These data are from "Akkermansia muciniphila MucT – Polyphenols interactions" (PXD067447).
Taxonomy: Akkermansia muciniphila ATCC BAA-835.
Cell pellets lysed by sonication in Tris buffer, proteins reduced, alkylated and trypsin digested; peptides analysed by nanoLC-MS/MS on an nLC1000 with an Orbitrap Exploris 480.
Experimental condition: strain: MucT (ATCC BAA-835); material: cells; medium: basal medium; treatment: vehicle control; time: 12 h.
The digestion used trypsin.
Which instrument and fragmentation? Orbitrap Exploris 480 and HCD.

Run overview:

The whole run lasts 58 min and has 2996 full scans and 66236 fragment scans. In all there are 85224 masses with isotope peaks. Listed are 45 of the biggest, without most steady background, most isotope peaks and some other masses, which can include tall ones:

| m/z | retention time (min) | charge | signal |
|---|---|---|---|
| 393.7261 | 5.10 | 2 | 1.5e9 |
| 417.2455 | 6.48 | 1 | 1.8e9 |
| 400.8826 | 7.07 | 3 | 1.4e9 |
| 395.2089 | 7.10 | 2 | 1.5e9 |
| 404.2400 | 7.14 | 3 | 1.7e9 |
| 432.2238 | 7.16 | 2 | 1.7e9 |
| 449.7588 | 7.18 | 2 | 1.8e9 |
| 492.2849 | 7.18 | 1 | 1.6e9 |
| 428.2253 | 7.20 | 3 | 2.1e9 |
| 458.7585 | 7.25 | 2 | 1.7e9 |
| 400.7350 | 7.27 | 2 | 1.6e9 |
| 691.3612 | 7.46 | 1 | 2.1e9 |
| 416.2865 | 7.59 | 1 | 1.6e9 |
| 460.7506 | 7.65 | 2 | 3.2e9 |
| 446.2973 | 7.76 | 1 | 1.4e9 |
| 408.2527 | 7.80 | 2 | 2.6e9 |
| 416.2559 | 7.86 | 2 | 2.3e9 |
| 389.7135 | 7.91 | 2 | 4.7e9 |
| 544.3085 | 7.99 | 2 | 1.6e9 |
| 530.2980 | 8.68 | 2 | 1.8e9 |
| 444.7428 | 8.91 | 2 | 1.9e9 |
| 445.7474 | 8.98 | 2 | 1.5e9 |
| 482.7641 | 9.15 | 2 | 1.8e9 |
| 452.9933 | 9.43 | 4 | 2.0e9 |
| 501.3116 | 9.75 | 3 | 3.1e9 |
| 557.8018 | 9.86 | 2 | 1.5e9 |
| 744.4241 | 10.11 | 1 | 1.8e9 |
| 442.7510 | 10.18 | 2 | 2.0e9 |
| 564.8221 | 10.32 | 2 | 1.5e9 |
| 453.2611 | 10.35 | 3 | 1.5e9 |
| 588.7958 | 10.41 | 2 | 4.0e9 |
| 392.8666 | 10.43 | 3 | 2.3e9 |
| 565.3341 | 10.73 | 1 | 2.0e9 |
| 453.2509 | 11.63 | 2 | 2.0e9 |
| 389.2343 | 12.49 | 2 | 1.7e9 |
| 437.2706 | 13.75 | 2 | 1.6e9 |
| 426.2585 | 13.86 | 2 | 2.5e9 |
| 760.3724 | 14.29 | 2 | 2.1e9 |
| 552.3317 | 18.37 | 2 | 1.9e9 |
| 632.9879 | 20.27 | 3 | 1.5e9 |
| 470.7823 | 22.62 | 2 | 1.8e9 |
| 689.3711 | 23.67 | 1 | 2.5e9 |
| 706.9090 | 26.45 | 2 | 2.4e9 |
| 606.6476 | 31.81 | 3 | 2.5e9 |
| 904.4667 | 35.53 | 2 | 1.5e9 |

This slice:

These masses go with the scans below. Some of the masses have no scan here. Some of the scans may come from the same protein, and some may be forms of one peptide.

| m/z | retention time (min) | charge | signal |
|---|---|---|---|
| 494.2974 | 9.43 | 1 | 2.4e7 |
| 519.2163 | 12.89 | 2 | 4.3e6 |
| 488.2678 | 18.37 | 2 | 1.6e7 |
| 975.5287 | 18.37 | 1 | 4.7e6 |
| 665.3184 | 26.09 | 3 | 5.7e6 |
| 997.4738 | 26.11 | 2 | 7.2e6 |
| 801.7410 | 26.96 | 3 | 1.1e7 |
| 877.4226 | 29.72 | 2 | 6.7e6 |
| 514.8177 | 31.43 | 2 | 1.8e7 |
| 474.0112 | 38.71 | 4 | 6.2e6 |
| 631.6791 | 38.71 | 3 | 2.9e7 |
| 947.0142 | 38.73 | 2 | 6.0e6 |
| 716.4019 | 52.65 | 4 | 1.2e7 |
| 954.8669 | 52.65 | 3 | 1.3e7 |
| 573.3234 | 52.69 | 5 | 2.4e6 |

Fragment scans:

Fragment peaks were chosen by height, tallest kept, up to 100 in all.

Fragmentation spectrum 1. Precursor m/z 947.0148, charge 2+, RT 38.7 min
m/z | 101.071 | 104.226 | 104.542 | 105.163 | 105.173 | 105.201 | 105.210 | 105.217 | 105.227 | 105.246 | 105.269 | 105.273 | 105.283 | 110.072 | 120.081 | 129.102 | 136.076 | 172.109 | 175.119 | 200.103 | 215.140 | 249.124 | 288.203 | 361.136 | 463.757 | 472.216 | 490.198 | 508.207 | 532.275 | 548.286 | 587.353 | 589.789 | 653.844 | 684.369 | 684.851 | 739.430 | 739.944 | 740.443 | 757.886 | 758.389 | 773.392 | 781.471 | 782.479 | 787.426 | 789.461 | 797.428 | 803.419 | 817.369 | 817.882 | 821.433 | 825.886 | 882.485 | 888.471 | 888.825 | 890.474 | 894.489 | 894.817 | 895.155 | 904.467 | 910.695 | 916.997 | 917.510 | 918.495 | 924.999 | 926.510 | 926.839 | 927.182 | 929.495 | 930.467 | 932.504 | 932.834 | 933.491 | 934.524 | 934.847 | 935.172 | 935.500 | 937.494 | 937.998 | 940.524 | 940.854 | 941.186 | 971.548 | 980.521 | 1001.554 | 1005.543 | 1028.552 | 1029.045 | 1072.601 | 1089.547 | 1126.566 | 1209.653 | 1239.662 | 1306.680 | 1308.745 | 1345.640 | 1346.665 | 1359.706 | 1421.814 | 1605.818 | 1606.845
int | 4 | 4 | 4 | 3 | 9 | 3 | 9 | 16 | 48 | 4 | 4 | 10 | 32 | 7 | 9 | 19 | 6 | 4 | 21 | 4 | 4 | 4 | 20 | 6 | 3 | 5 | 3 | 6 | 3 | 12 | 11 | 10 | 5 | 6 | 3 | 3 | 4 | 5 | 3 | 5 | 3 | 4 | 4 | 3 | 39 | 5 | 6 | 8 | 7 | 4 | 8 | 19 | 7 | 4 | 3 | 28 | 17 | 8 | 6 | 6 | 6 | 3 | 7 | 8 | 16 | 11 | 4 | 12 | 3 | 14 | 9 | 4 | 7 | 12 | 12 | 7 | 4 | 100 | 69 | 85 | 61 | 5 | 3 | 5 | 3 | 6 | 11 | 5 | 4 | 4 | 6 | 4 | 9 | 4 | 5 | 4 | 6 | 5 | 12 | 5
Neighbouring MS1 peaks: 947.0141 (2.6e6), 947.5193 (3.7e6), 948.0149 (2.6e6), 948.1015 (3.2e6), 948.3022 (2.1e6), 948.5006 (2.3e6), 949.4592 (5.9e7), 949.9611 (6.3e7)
Match: EADRIVHALTAELGELR
Conf.: very high, 99%
Also possible: none found
Protein: Prepilin-type N-terminal cleavage/methylation domain-containing protein (Amuc_1524, B2ULF8)
Peak assignments: 110.07: Imm-H, 175.12: y1, 288.20: y2, 472.22: b4, 587.35: y5, 653.84: b12²⁺, 684.37: b6, 787.43: y7, 789.46: y14²⁺, 803.42: b15²⁺, 821.43: b7, 882.49: y16²⁺, 888.47: y8, 938.00: p-H2O²⁺, 1001.55: y9, 1005.54: b9, 1072.60: y10, 1209.65: y11, 1306.68: b12, 1308.75: y12, 1421.81: y13, 1605.82: b15

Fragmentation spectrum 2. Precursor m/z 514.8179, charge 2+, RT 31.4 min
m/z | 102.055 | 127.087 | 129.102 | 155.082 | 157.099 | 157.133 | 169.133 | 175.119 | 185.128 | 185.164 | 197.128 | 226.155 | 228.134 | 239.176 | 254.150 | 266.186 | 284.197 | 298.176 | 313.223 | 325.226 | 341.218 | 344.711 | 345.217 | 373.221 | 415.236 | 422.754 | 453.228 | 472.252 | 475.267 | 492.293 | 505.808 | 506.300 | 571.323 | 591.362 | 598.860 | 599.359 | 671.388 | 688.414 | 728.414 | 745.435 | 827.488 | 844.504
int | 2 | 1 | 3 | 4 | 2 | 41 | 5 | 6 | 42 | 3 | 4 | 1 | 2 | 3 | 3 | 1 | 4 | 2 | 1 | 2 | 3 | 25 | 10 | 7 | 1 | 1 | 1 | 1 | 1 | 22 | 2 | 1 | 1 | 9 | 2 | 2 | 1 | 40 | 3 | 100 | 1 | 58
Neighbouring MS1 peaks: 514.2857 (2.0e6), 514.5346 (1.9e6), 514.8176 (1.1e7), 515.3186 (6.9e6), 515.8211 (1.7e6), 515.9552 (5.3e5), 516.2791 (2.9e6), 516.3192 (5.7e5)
Match: ALVGPVFAVR
Conf.: very high, 99%
Also possible: none found
Protein: Prepilin-type N-terminal cleavage/methylation domain-containing protein (Amuc_1524, B2ULF8)
Peak assignments: 127.09: int. GP-CO, 129.10: int. VG-CO, 155.08: int. GP, 157.10: int. VG, 157.13: a2, 169.13: int. PV-CO, 175.12: y1, 185.13: b2, 197.13: int. PV, 254.15: int. VGP, 266.19: b3-H2O, 284.20: b3, 313.22: a4, 341.22: b4, 344.71: y6²⁺, 373.22: y7²⁺, 415.24: int. PVFA, 422.75: y8²⁺, 475.27: y4-NH3, 492.29: y4, 505.81: p-H2O²⁺, 506.30: p-NH3²⁺, 591.36: y5, 671.39: y6-NH3, 688.41: y6, 728.41: y7-NH3, 745.44: y7, 844.50: y8

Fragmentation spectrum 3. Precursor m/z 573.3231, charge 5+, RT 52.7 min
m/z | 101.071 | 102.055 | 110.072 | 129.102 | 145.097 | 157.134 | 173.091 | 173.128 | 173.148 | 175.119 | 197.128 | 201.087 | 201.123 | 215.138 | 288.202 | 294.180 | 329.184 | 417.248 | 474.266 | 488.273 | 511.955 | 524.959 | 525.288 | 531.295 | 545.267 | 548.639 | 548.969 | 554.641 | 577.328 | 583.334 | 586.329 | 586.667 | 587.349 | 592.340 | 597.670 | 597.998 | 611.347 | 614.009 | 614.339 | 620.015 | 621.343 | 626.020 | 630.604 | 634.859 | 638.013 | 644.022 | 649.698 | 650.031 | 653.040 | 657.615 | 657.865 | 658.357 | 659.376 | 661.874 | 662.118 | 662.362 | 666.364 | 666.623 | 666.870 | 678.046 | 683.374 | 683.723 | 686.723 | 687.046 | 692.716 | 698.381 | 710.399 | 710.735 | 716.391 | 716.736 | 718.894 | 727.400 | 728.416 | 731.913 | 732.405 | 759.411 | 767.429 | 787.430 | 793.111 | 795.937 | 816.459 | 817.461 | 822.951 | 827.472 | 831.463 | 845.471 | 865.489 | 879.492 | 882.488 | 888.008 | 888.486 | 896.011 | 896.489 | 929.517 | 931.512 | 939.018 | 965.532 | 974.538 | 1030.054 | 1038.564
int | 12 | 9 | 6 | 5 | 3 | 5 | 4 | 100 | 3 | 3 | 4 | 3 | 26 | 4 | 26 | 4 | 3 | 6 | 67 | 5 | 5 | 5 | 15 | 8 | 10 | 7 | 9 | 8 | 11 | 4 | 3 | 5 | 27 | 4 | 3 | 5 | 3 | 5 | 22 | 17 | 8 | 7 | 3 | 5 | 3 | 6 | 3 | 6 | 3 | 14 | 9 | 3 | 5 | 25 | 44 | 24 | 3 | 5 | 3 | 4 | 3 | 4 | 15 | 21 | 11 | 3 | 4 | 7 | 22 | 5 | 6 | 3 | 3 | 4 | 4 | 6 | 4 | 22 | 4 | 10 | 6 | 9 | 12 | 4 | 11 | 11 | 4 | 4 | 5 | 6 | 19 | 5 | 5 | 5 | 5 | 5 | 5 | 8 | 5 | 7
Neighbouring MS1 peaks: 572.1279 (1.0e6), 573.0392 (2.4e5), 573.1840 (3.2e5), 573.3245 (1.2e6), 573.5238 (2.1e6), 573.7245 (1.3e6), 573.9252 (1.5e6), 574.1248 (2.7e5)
Compared with scan 1, this peptide measures about 969.56 Da heavier. Shared peaks include scan 1's y1, y2, y5, y7, y8 and y16²⁺.
Match: TVQSALTIREADRIVHALTAELGELR
Conf.: very high, 99%
Also possible: none found
Protein: Prepilin-type N-terminal cleavage/methylation domain-containing protein (Amuc_1524, B2ULF8)
Peak assignments: 101.07: Imm-Q, 102.06: Imm-E, 110.07: Imm-H, 145.10: int. TA-CO, 173.09: int. TA, 173.13: a2, 175.12: y1, 197.13: int. LT-H2O, 201.09: int. EA, 201.12: b2, 215.14: int. LT, 288.20: y2, 294.18: y5²⁺, 329.18: b3, 417.25: y3, 474.27: y4, 587.35: y5, 597.67: b16³⁺, 598.00: b16³⁺+i, 621.34: b17³⁺, 683.37: b7-H2O, 683.72: y18³⁺, 692.72: b19³⁺, 698.38: y6-H2O, 716.39: y6, 759.41: b21³⁺, 787.43: y7, 816.46: y22³⁺, 827.47: b15²⁺, 845.47: y23³⁺, 882.49: y16²⁺, 888.49: y8, 896.01: b16²⁺, 931.51: b17²⁺, 1030.05: b19-NH3²⁺, 1038.56: b19²⁺

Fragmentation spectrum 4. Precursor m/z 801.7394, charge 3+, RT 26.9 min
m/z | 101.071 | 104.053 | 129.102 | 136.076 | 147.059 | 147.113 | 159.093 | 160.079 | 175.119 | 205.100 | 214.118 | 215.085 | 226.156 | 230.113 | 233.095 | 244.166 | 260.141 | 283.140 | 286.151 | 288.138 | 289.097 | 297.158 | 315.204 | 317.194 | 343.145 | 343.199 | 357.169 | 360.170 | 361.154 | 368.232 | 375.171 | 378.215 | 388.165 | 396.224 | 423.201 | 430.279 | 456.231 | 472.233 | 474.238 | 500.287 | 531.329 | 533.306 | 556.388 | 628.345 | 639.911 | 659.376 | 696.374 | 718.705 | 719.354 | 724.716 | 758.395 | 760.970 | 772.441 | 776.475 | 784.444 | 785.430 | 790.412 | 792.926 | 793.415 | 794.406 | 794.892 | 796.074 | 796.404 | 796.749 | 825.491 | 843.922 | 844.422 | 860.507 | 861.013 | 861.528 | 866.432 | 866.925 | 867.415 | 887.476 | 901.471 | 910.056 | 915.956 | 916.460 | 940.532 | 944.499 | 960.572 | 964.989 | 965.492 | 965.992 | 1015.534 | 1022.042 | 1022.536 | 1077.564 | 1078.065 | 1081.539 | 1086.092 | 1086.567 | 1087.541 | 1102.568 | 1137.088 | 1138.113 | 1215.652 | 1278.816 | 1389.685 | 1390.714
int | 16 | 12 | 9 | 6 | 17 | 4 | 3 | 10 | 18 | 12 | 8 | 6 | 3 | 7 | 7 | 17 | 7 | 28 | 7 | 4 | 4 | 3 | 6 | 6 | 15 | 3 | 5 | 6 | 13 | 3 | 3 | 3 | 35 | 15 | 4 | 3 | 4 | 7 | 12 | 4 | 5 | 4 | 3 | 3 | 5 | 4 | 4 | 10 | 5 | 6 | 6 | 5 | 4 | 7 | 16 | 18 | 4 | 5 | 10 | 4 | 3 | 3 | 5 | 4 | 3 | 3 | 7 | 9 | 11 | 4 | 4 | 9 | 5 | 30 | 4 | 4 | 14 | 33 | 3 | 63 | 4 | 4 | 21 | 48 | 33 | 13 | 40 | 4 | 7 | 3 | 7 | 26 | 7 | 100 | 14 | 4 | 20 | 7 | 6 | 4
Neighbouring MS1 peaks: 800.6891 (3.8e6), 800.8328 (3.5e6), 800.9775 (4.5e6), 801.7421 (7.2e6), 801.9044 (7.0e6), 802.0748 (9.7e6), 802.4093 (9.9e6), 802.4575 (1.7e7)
Match: MTQLVVERMDSSSYGYKLAPK
Conf.: very high, 99%
Also possible: none found
Protein: Prepilin-type N-terminal cleavage/methylation domain-containing protein (Amuc_1524, B2ULF8)
Peak assignments: 101.07: Imm-Q, 104.05: Imm-M, 129.10: y1-H2O, 136.08: Imm-Y, 147.11: y1, 205.10: a2, 215.09: b2-H2O, 226.16: y2-H2O, 233.10: b2, 244.17: y2, 315.20: y3, 343.15: b3-H2O, 361.15: b3, 456.23: b4-H2O, 474.24: b4, 556.39: y5, 776.48: y7, 796.07: p-NH3³⁺, 796.40: p-NH3³⁺+i, 866.43: y15²⁺, 915.96: y16²⁺, 965.49: y17²⁺, 1022.04: y18²⁺, 1077.56: y19-NH3²⁺, 1078.07: y19-NH3²⁺+i

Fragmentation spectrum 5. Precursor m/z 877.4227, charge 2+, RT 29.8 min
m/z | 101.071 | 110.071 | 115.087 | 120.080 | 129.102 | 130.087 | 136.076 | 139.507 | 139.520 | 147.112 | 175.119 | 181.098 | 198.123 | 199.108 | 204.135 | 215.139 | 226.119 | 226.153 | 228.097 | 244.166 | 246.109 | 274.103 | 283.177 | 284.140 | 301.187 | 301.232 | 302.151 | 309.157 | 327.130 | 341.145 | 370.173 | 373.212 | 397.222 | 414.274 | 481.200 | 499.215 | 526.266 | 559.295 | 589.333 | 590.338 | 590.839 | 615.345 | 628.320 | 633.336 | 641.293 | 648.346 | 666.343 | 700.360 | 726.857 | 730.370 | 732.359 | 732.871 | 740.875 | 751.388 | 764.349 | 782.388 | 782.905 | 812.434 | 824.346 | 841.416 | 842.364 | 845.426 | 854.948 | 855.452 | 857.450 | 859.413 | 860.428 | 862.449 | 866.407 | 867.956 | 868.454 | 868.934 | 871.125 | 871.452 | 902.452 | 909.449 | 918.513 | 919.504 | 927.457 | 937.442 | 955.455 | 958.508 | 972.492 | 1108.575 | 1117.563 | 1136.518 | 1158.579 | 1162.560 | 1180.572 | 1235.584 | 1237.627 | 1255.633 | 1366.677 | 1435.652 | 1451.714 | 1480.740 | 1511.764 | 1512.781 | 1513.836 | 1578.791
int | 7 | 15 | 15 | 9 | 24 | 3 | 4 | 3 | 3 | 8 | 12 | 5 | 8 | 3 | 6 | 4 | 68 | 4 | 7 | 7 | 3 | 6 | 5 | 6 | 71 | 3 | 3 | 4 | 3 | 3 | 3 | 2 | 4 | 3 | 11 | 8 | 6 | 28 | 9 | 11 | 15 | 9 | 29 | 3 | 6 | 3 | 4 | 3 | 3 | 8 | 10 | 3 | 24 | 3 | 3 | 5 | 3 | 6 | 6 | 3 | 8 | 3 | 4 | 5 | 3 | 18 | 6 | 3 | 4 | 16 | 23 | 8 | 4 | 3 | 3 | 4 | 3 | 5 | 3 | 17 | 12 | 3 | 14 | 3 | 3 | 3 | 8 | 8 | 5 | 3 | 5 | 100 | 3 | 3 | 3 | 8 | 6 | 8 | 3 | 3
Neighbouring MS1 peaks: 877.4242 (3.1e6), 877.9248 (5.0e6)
Match: DGTPQPWLEDGGSIPGK
Conf.: very high, 99%
Also possible: none found
Protein: Prepilin-type N-terminal cleavage/methylation domain-containing protein (Amuc_1524, B2ULF8)
Peak assignments: 101.07: Imm-Q, 129.10: y1-H2O, 130.09: y1-NH3, 147.11: y1, 181.10: int. TP-H2O, 198.12: int. PQ-CO, 199.11: int. TP, 204.14: y2, 226.12: int. PQ, 246.11: a3, 274.10: b3, 283.18: y3-H2O, 284.14: int. PW, 301.19: y3, 397.22: int. PWL, 414.27: y4, 481.20: b5-H2O, 499.22: b5, 526.27: int. PWLE, 615.35: y7, 628.32: y12²⁺, 641.29: int. PWLED, 730.37: y8, 732.36: y14-NH3²⁺, 740.88: y14²⁺, 782.39: y15-H2O²⁺, 859.41: y9, 972.49: y10, 1158.58: y11, 1237.63: y12-H2O, 1255.63: y12, 1435.65: b14-H2O, 1480.74: y14

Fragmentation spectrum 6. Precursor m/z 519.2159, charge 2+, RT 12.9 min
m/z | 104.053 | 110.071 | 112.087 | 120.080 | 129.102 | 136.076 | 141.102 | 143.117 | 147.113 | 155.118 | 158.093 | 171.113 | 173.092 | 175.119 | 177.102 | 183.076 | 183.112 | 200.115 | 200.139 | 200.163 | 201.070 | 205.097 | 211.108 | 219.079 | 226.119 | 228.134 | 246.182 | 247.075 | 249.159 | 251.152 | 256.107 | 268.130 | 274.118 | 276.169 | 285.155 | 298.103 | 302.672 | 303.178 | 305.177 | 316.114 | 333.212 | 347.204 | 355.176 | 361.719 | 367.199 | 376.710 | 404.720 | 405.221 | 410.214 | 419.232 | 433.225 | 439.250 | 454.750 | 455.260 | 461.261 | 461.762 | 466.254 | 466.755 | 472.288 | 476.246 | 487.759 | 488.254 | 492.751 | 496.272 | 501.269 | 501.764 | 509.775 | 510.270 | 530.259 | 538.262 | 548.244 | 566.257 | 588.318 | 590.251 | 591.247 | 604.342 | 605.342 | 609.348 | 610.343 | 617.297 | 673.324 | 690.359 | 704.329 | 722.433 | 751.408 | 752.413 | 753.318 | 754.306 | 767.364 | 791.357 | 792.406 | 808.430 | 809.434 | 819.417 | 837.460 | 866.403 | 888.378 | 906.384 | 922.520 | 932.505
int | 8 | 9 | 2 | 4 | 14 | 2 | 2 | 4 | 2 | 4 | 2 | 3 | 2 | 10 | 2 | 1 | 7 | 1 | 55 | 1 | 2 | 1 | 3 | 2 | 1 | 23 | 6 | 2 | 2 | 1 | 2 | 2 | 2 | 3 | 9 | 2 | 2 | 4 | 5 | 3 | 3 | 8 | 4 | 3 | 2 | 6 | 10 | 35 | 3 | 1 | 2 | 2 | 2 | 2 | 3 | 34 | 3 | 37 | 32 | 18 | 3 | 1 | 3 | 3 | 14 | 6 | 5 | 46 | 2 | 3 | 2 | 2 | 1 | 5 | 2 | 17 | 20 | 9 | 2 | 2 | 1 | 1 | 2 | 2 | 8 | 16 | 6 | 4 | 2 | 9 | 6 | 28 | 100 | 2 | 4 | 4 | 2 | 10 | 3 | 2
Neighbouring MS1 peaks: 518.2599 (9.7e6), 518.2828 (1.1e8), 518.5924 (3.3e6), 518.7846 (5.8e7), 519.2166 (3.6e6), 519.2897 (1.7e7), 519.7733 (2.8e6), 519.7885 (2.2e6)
Match: MDSSSYGYK
Conf.: high, 90%
Also possible: none found
Protein: Prepilin-type N-terminal cleavage/methylation domain-containing protein (Amuc_1524, B2ULF8)
Peak assignments: 104.05: Imm-M, 129.10: y1-H2O, 136.08: Imm-Y, 147.11: y1, 219.08: a2, 247.08: b2, 367.20: y3, 530.26: y4, 617.30: y5, 704.33: y6, 791.36: y7, 888.38: y8-H2O, 906.38: y8
Probably mixed in: NLGFKEATR, charge 2, m/z 518.28; its peaks: 175.12: y1, 228.13: b2, 276.17: y2, 285.16: b3, 347.20: y3, 476.25: y4, 604.34: y5, 751.41: y6, 808.43: y7

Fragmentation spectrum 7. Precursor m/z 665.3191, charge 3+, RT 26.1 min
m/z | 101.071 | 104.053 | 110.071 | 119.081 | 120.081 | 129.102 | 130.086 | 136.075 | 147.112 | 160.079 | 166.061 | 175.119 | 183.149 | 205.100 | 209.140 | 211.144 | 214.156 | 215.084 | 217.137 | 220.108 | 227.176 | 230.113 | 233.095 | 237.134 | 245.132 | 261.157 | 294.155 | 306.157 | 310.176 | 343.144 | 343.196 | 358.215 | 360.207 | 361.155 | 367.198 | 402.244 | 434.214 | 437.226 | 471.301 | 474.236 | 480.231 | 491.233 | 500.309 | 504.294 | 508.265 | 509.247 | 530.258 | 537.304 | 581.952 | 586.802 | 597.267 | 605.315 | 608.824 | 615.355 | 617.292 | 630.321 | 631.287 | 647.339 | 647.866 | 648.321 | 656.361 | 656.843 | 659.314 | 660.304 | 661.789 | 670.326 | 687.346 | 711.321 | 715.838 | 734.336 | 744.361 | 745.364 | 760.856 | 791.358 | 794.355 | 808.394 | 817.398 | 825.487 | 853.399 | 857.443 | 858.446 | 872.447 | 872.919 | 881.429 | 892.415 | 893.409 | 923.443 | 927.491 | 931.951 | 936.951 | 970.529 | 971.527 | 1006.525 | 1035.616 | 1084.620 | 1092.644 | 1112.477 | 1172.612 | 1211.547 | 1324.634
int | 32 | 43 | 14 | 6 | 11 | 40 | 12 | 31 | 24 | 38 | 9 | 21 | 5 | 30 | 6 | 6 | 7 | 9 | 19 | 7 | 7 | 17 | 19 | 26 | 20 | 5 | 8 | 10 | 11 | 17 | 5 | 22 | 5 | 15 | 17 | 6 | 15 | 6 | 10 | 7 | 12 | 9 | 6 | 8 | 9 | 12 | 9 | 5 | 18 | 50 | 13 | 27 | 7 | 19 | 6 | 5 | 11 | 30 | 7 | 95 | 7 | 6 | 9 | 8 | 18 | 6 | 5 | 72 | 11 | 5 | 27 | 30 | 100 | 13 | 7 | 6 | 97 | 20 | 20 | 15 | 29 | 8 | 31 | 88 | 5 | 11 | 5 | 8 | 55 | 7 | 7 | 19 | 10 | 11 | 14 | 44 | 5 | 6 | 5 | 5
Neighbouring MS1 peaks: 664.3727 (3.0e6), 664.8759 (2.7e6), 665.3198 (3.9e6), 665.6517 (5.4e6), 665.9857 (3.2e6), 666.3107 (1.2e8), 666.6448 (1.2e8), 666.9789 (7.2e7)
Relative to scan 4, the neutral mass is about 409.26 Da lighter. Shared peaks include that scan's b2, b3, b4 and y1. Shifted by that mass, divided by the ion's charge: scan 4's y15²⁺ to 661.79 (y11²⁺ here), y16²⁺ to 711.32 (y12²⁺ here), y17²⁺ to 760.86 (y13²⁺ here), y18²⁺ to 817.40 (y14²⁺ here).
Match: MTQLVVERMDSSSYGYK
Conf.: very high, 99%
Also possible: none found
Protein: Prepilin-type N-terminal cleavage/methylation domain-containing protein (Amuc_1524, B2ULF8)
Peak assignments: 101.07: Imm-Q, 104.05: Imm-M, 129.10: y1-H2O, 130.09: y1-NH3, 136.08: Imm-Y, 147.11: y1, 205.10: a2, 215.08: b2-H2O, 230.11: int. TQ, 233.10: b2, 310.18: y2, 343.14: b3-H2O, 343.20: int. TQL, 361.16: b3, 367.20: y3, 474.24: b4, 530.26: y4, 597.27: y10²⁺, 617.29: y5, 659.31: p-H2O³⁺, 661.79: y11²⁺, 711.32: y12²⁺, 760.86: y13²⁺, 791.36: y7, 808.39: y14-H2O²⁺, 817.40: y14²⁺, 872.92: y15-NH3²⁺, 881.43: y15²⁺, 923.44: y16-NH3²⁺, 931.95: y16²⁺

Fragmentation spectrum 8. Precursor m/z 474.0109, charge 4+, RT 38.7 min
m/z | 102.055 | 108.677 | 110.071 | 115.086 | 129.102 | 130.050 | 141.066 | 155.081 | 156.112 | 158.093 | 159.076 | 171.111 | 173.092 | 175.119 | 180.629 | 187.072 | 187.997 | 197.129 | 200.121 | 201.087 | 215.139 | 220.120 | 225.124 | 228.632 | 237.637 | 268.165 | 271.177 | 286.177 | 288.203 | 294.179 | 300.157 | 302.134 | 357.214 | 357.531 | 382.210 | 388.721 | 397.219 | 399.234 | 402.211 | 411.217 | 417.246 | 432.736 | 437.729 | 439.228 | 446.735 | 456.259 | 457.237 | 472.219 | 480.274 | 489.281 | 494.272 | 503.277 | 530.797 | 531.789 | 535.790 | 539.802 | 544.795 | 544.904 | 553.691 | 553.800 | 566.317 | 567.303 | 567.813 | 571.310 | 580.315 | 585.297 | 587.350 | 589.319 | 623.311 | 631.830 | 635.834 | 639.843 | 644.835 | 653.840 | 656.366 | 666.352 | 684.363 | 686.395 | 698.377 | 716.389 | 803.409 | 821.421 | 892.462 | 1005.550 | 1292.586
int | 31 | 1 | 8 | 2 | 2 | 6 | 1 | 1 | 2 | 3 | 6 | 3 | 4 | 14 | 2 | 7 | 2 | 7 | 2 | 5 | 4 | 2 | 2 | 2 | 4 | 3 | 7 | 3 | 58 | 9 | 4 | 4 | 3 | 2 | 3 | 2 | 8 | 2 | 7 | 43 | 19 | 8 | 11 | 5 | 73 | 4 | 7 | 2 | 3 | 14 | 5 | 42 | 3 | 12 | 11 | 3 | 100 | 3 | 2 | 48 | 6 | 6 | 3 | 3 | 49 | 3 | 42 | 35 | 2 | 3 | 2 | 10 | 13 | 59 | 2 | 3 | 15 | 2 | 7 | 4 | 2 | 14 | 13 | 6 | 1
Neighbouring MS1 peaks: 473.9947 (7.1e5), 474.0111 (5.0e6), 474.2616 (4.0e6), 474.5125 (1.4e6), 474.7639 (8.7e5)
The same neutral mass as scan 1, at another charge and at about the same time. The peaks in common include scan 1's b6, b7, b9, b12²⁺, b15²⁺, y1, y2 and y5.
Match: EADRIVHALTAELGELR
Conf.: very high, 99%
Also possible: none found
Protein: Prepilin-type N-terminal cleavage/methylation domain-containing protein (Amuc_1524, B2ULF8)
Peak assignments: 102.06: a1, 110.07: Imm-H, 158.09: y1-NH3, 159.08: int. AD-CO, 171.11: int. LG, 173.09: a2, 175.12: y1, 187.07: int. AD, 197.13: int. LT-H2O, 200.12: y3-H2O²⁺, 201.09: b2, 215.14: int. LT, 228.63: y4-H2O²⁺, 237.64: y4²⁺, 268.17: int. ALT-H2O, 271.18: y2-NH3, 286.18: int. ALT, 288.20: y2, 294.18: y5²⁺, 300.16: int. ELG, 302.13: int. TAE, 357.21: int. ALTA, 399.23: y3-H2O, 402.21: b7-H2O²⁺, 411.22: b7²⁺, 417.25: y3, 437.73: b8-H2O²⁺, 446.74: b8²⁺, 456.26: y4-H2O, 457.24: y4-NH3, 472.22: b4, 494.27: b9-H2O²⁺, 503.28: b9²⁺, 544.80: b10-H2O²⁺, 553.80: b10²⁺, 580.32: b11-H2O²⁺, 585.30: b5, 587.35: y5, 589.32: b11²⁺, 644.84: b12-H2O²⁺, 653.84: b12²⁺, 666.35: b6-H2O, 684.36: b6, 698.38: y6-H2O, 716.39: y6, 803.41: b15²⁺, 821.42: b7, 892.46: b8, 1005.55: b9

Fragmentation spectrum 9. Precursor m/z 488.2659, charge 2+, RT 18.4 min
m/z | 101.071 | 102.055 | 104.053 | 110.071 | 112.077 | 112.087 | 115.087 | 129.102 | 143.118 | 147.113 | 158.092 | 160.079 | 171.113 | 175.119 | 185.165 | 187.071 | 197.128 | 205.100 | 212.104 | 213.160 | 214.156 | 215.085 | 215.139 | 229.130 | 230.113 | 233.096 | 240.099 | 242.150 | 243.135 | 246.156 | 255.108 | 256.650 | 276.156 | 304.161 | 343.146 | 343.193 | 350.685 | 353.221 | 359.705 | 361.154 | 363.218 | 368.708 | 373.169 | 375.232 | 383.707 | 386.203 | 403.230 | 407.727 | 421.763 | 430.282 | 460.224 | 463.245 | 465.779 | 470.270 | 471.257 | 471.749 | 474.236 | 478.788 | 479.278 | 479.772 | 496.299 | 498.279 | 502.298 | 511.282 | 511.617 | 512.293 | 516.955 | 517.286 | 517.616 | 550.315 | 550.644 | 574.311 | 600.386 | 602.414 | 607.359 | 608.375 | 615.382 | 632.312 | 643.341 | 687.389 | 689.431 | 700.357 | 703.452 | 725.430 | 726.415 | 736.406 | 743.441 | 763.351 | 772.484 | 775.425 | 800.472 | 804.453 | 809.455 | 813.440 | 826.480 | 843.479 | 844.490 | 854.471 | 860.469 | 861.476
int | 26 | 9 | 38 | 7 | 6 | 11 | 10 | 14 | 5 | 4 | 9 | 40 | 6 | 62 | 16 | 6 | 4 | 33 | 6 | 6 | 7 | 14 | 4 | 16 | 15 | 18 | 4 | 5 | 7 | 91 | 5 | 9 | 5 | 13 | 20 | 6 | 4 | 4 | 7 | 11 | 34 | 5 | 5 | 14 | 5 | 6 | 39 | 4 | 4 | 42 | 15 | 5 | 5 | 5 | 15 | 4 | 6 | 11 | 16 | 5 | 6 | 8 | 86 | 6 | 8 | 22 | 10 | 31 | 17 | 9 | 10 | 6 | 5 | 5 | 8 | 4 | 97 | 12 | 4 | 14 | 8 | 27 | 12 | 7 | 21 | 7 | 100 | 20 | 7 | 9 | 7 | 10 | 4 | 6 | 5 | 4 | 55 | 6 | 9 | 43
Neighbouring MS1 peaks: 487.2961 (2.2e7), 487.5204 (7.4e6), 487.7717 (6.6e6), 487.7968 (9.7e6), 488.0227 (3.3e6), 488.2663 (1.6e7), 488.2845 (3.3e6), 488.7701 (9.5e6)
Relative to scan 7, this peptide measures about 1018.42 Da lighter. Recurring here: that scan's b2, b3 and b4.
Match: MTQLVVER
Conf.: high, 90%
Also possible: none found
Protein: Prepilin-type N-terminal cleavage/methylation domain-containing protein (Amuc_1524, B2ULF8)
Peak assignments: 101.07: Imm-Q, 102.06: Imm-E, 104.05: Imm-M, 112.09: Imm-R-NH3, 158.09: y1-NH3, 175.12: y1, 185.17: int. LV-CO, 205.10: a2, 212.10: int. TQ-H2O, 213.16: int. LV, 214.16: int. QL-CO, 215.09: b2-H2O, 230.11: int. TQ, 233.10: b2, 242.15: int. QL, 304.16: y2, 343.15: b3-H2O, 361.15: b3, 363.22: y6-H2O²⁺, 386.20: y3-NH3, 403.23: y3, 474.24: b4, 502.30: y4, 615.38: y5, 725.43: y6-H2O, 726.42: y6-NH3, 743.44: y6, 826.48: y7-H2O, 844.49: y7
Probably mixed in: EGLVGPRPAKEIGMHSLR, charge 4, m/z 487.52; its peaks: 187.07: b2, 375.23: y3, 512.29: y4, 700.36: y6, 813.44: y7

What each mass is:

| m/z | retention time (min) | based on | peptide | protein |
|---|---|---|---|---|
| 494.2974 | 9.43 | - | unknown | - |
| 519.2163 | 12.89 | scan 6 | MDSSSYGYK | Prepilin-type N-terminal cleavage/methylation domain-containing protein (B2ULF8) |
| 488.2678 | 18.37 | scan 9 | MTQLVVER | Prepilin-type N-terminal cleavage/methylation domain-containing protein (B2ULF8) |
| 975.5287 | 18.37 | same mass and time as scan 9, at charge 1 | MTQLVVER | Prepilin-type N-terminal cleavage/methylation domain-containing protein (B2ULF8) |
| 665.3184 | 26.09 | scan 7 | MTQLVVERMDSSSYGYK | Prepilin-type N-terminal cleavage/methylation domain-containing protein (B2ULF8) |
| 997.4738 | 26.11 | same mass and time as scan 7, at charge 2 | MTQLVVERMDSSSYGYK | Prepilin-type N-terminal cleavage/methylation domain-containing protein (B2ULF8) |
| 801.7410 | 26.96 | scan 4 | MTQLVVERMDSSSYGYKLAPK | Prepilin-type N-terminal cleavage/methylation domain-containing protein (B2ULF8) |
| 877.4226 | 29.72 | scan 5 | DGTPQPWLEDGGSIPGK | Prepilin-type N-terminal cleavage/methylation domain-containing protein (B2ULF8) |
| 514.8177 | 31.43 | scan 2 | ALVGPVFAVR | Prepilin-type N-terminal cleavage/methylation domain-containing protein (B2ULF8) |
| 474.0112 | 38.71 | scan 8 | EADRIVHALTAELGELR | Prepilin-type N-terminal cleavage/methylation domain-containing protein (B2ULF8) |
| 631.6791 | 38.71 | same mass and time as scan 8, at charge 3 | EADRIVHALTAELGELR | Prepilin-type N-terminal cleavage/methylation domain-containing protein (B2ULF8) |
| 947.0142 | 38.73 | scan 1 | EADRIVHALTAELGELR | Prepilin-type N-terminal cleavage/methylation domain-containing protein (B2ULF8) |
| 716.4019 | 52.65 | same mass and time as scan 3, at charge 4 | TVQSALTIREADRIVHALTAELGELR | Prepilin-type N-terminal cleavage/methylation domain-containing protein (B2ULF8) |
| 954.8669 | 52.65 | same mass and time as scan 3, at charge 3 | TVQSALTIREADRIVHALTAELGELR | Prepilin-type N-terminal cleavage/methylation domain-containing protein (B2ULF8) |
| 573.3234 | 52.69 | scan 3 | TVQSALTIREADRIVHALTAELGELR | Prepilin-type N-terminal cleavage/methylation domain-containing protein (B2ULF8) |

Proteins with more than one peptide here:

- Scans 1, 2, 3, 4, 5, 6, 7, 8 and 9: 8 peptides of Prepilin-type N-terminal cleavage/methylation domain-containing protein (Amuc_1524, B2ULF8). These scans cover residues 43-68, 122-138 and 160-190 of its 266 residues.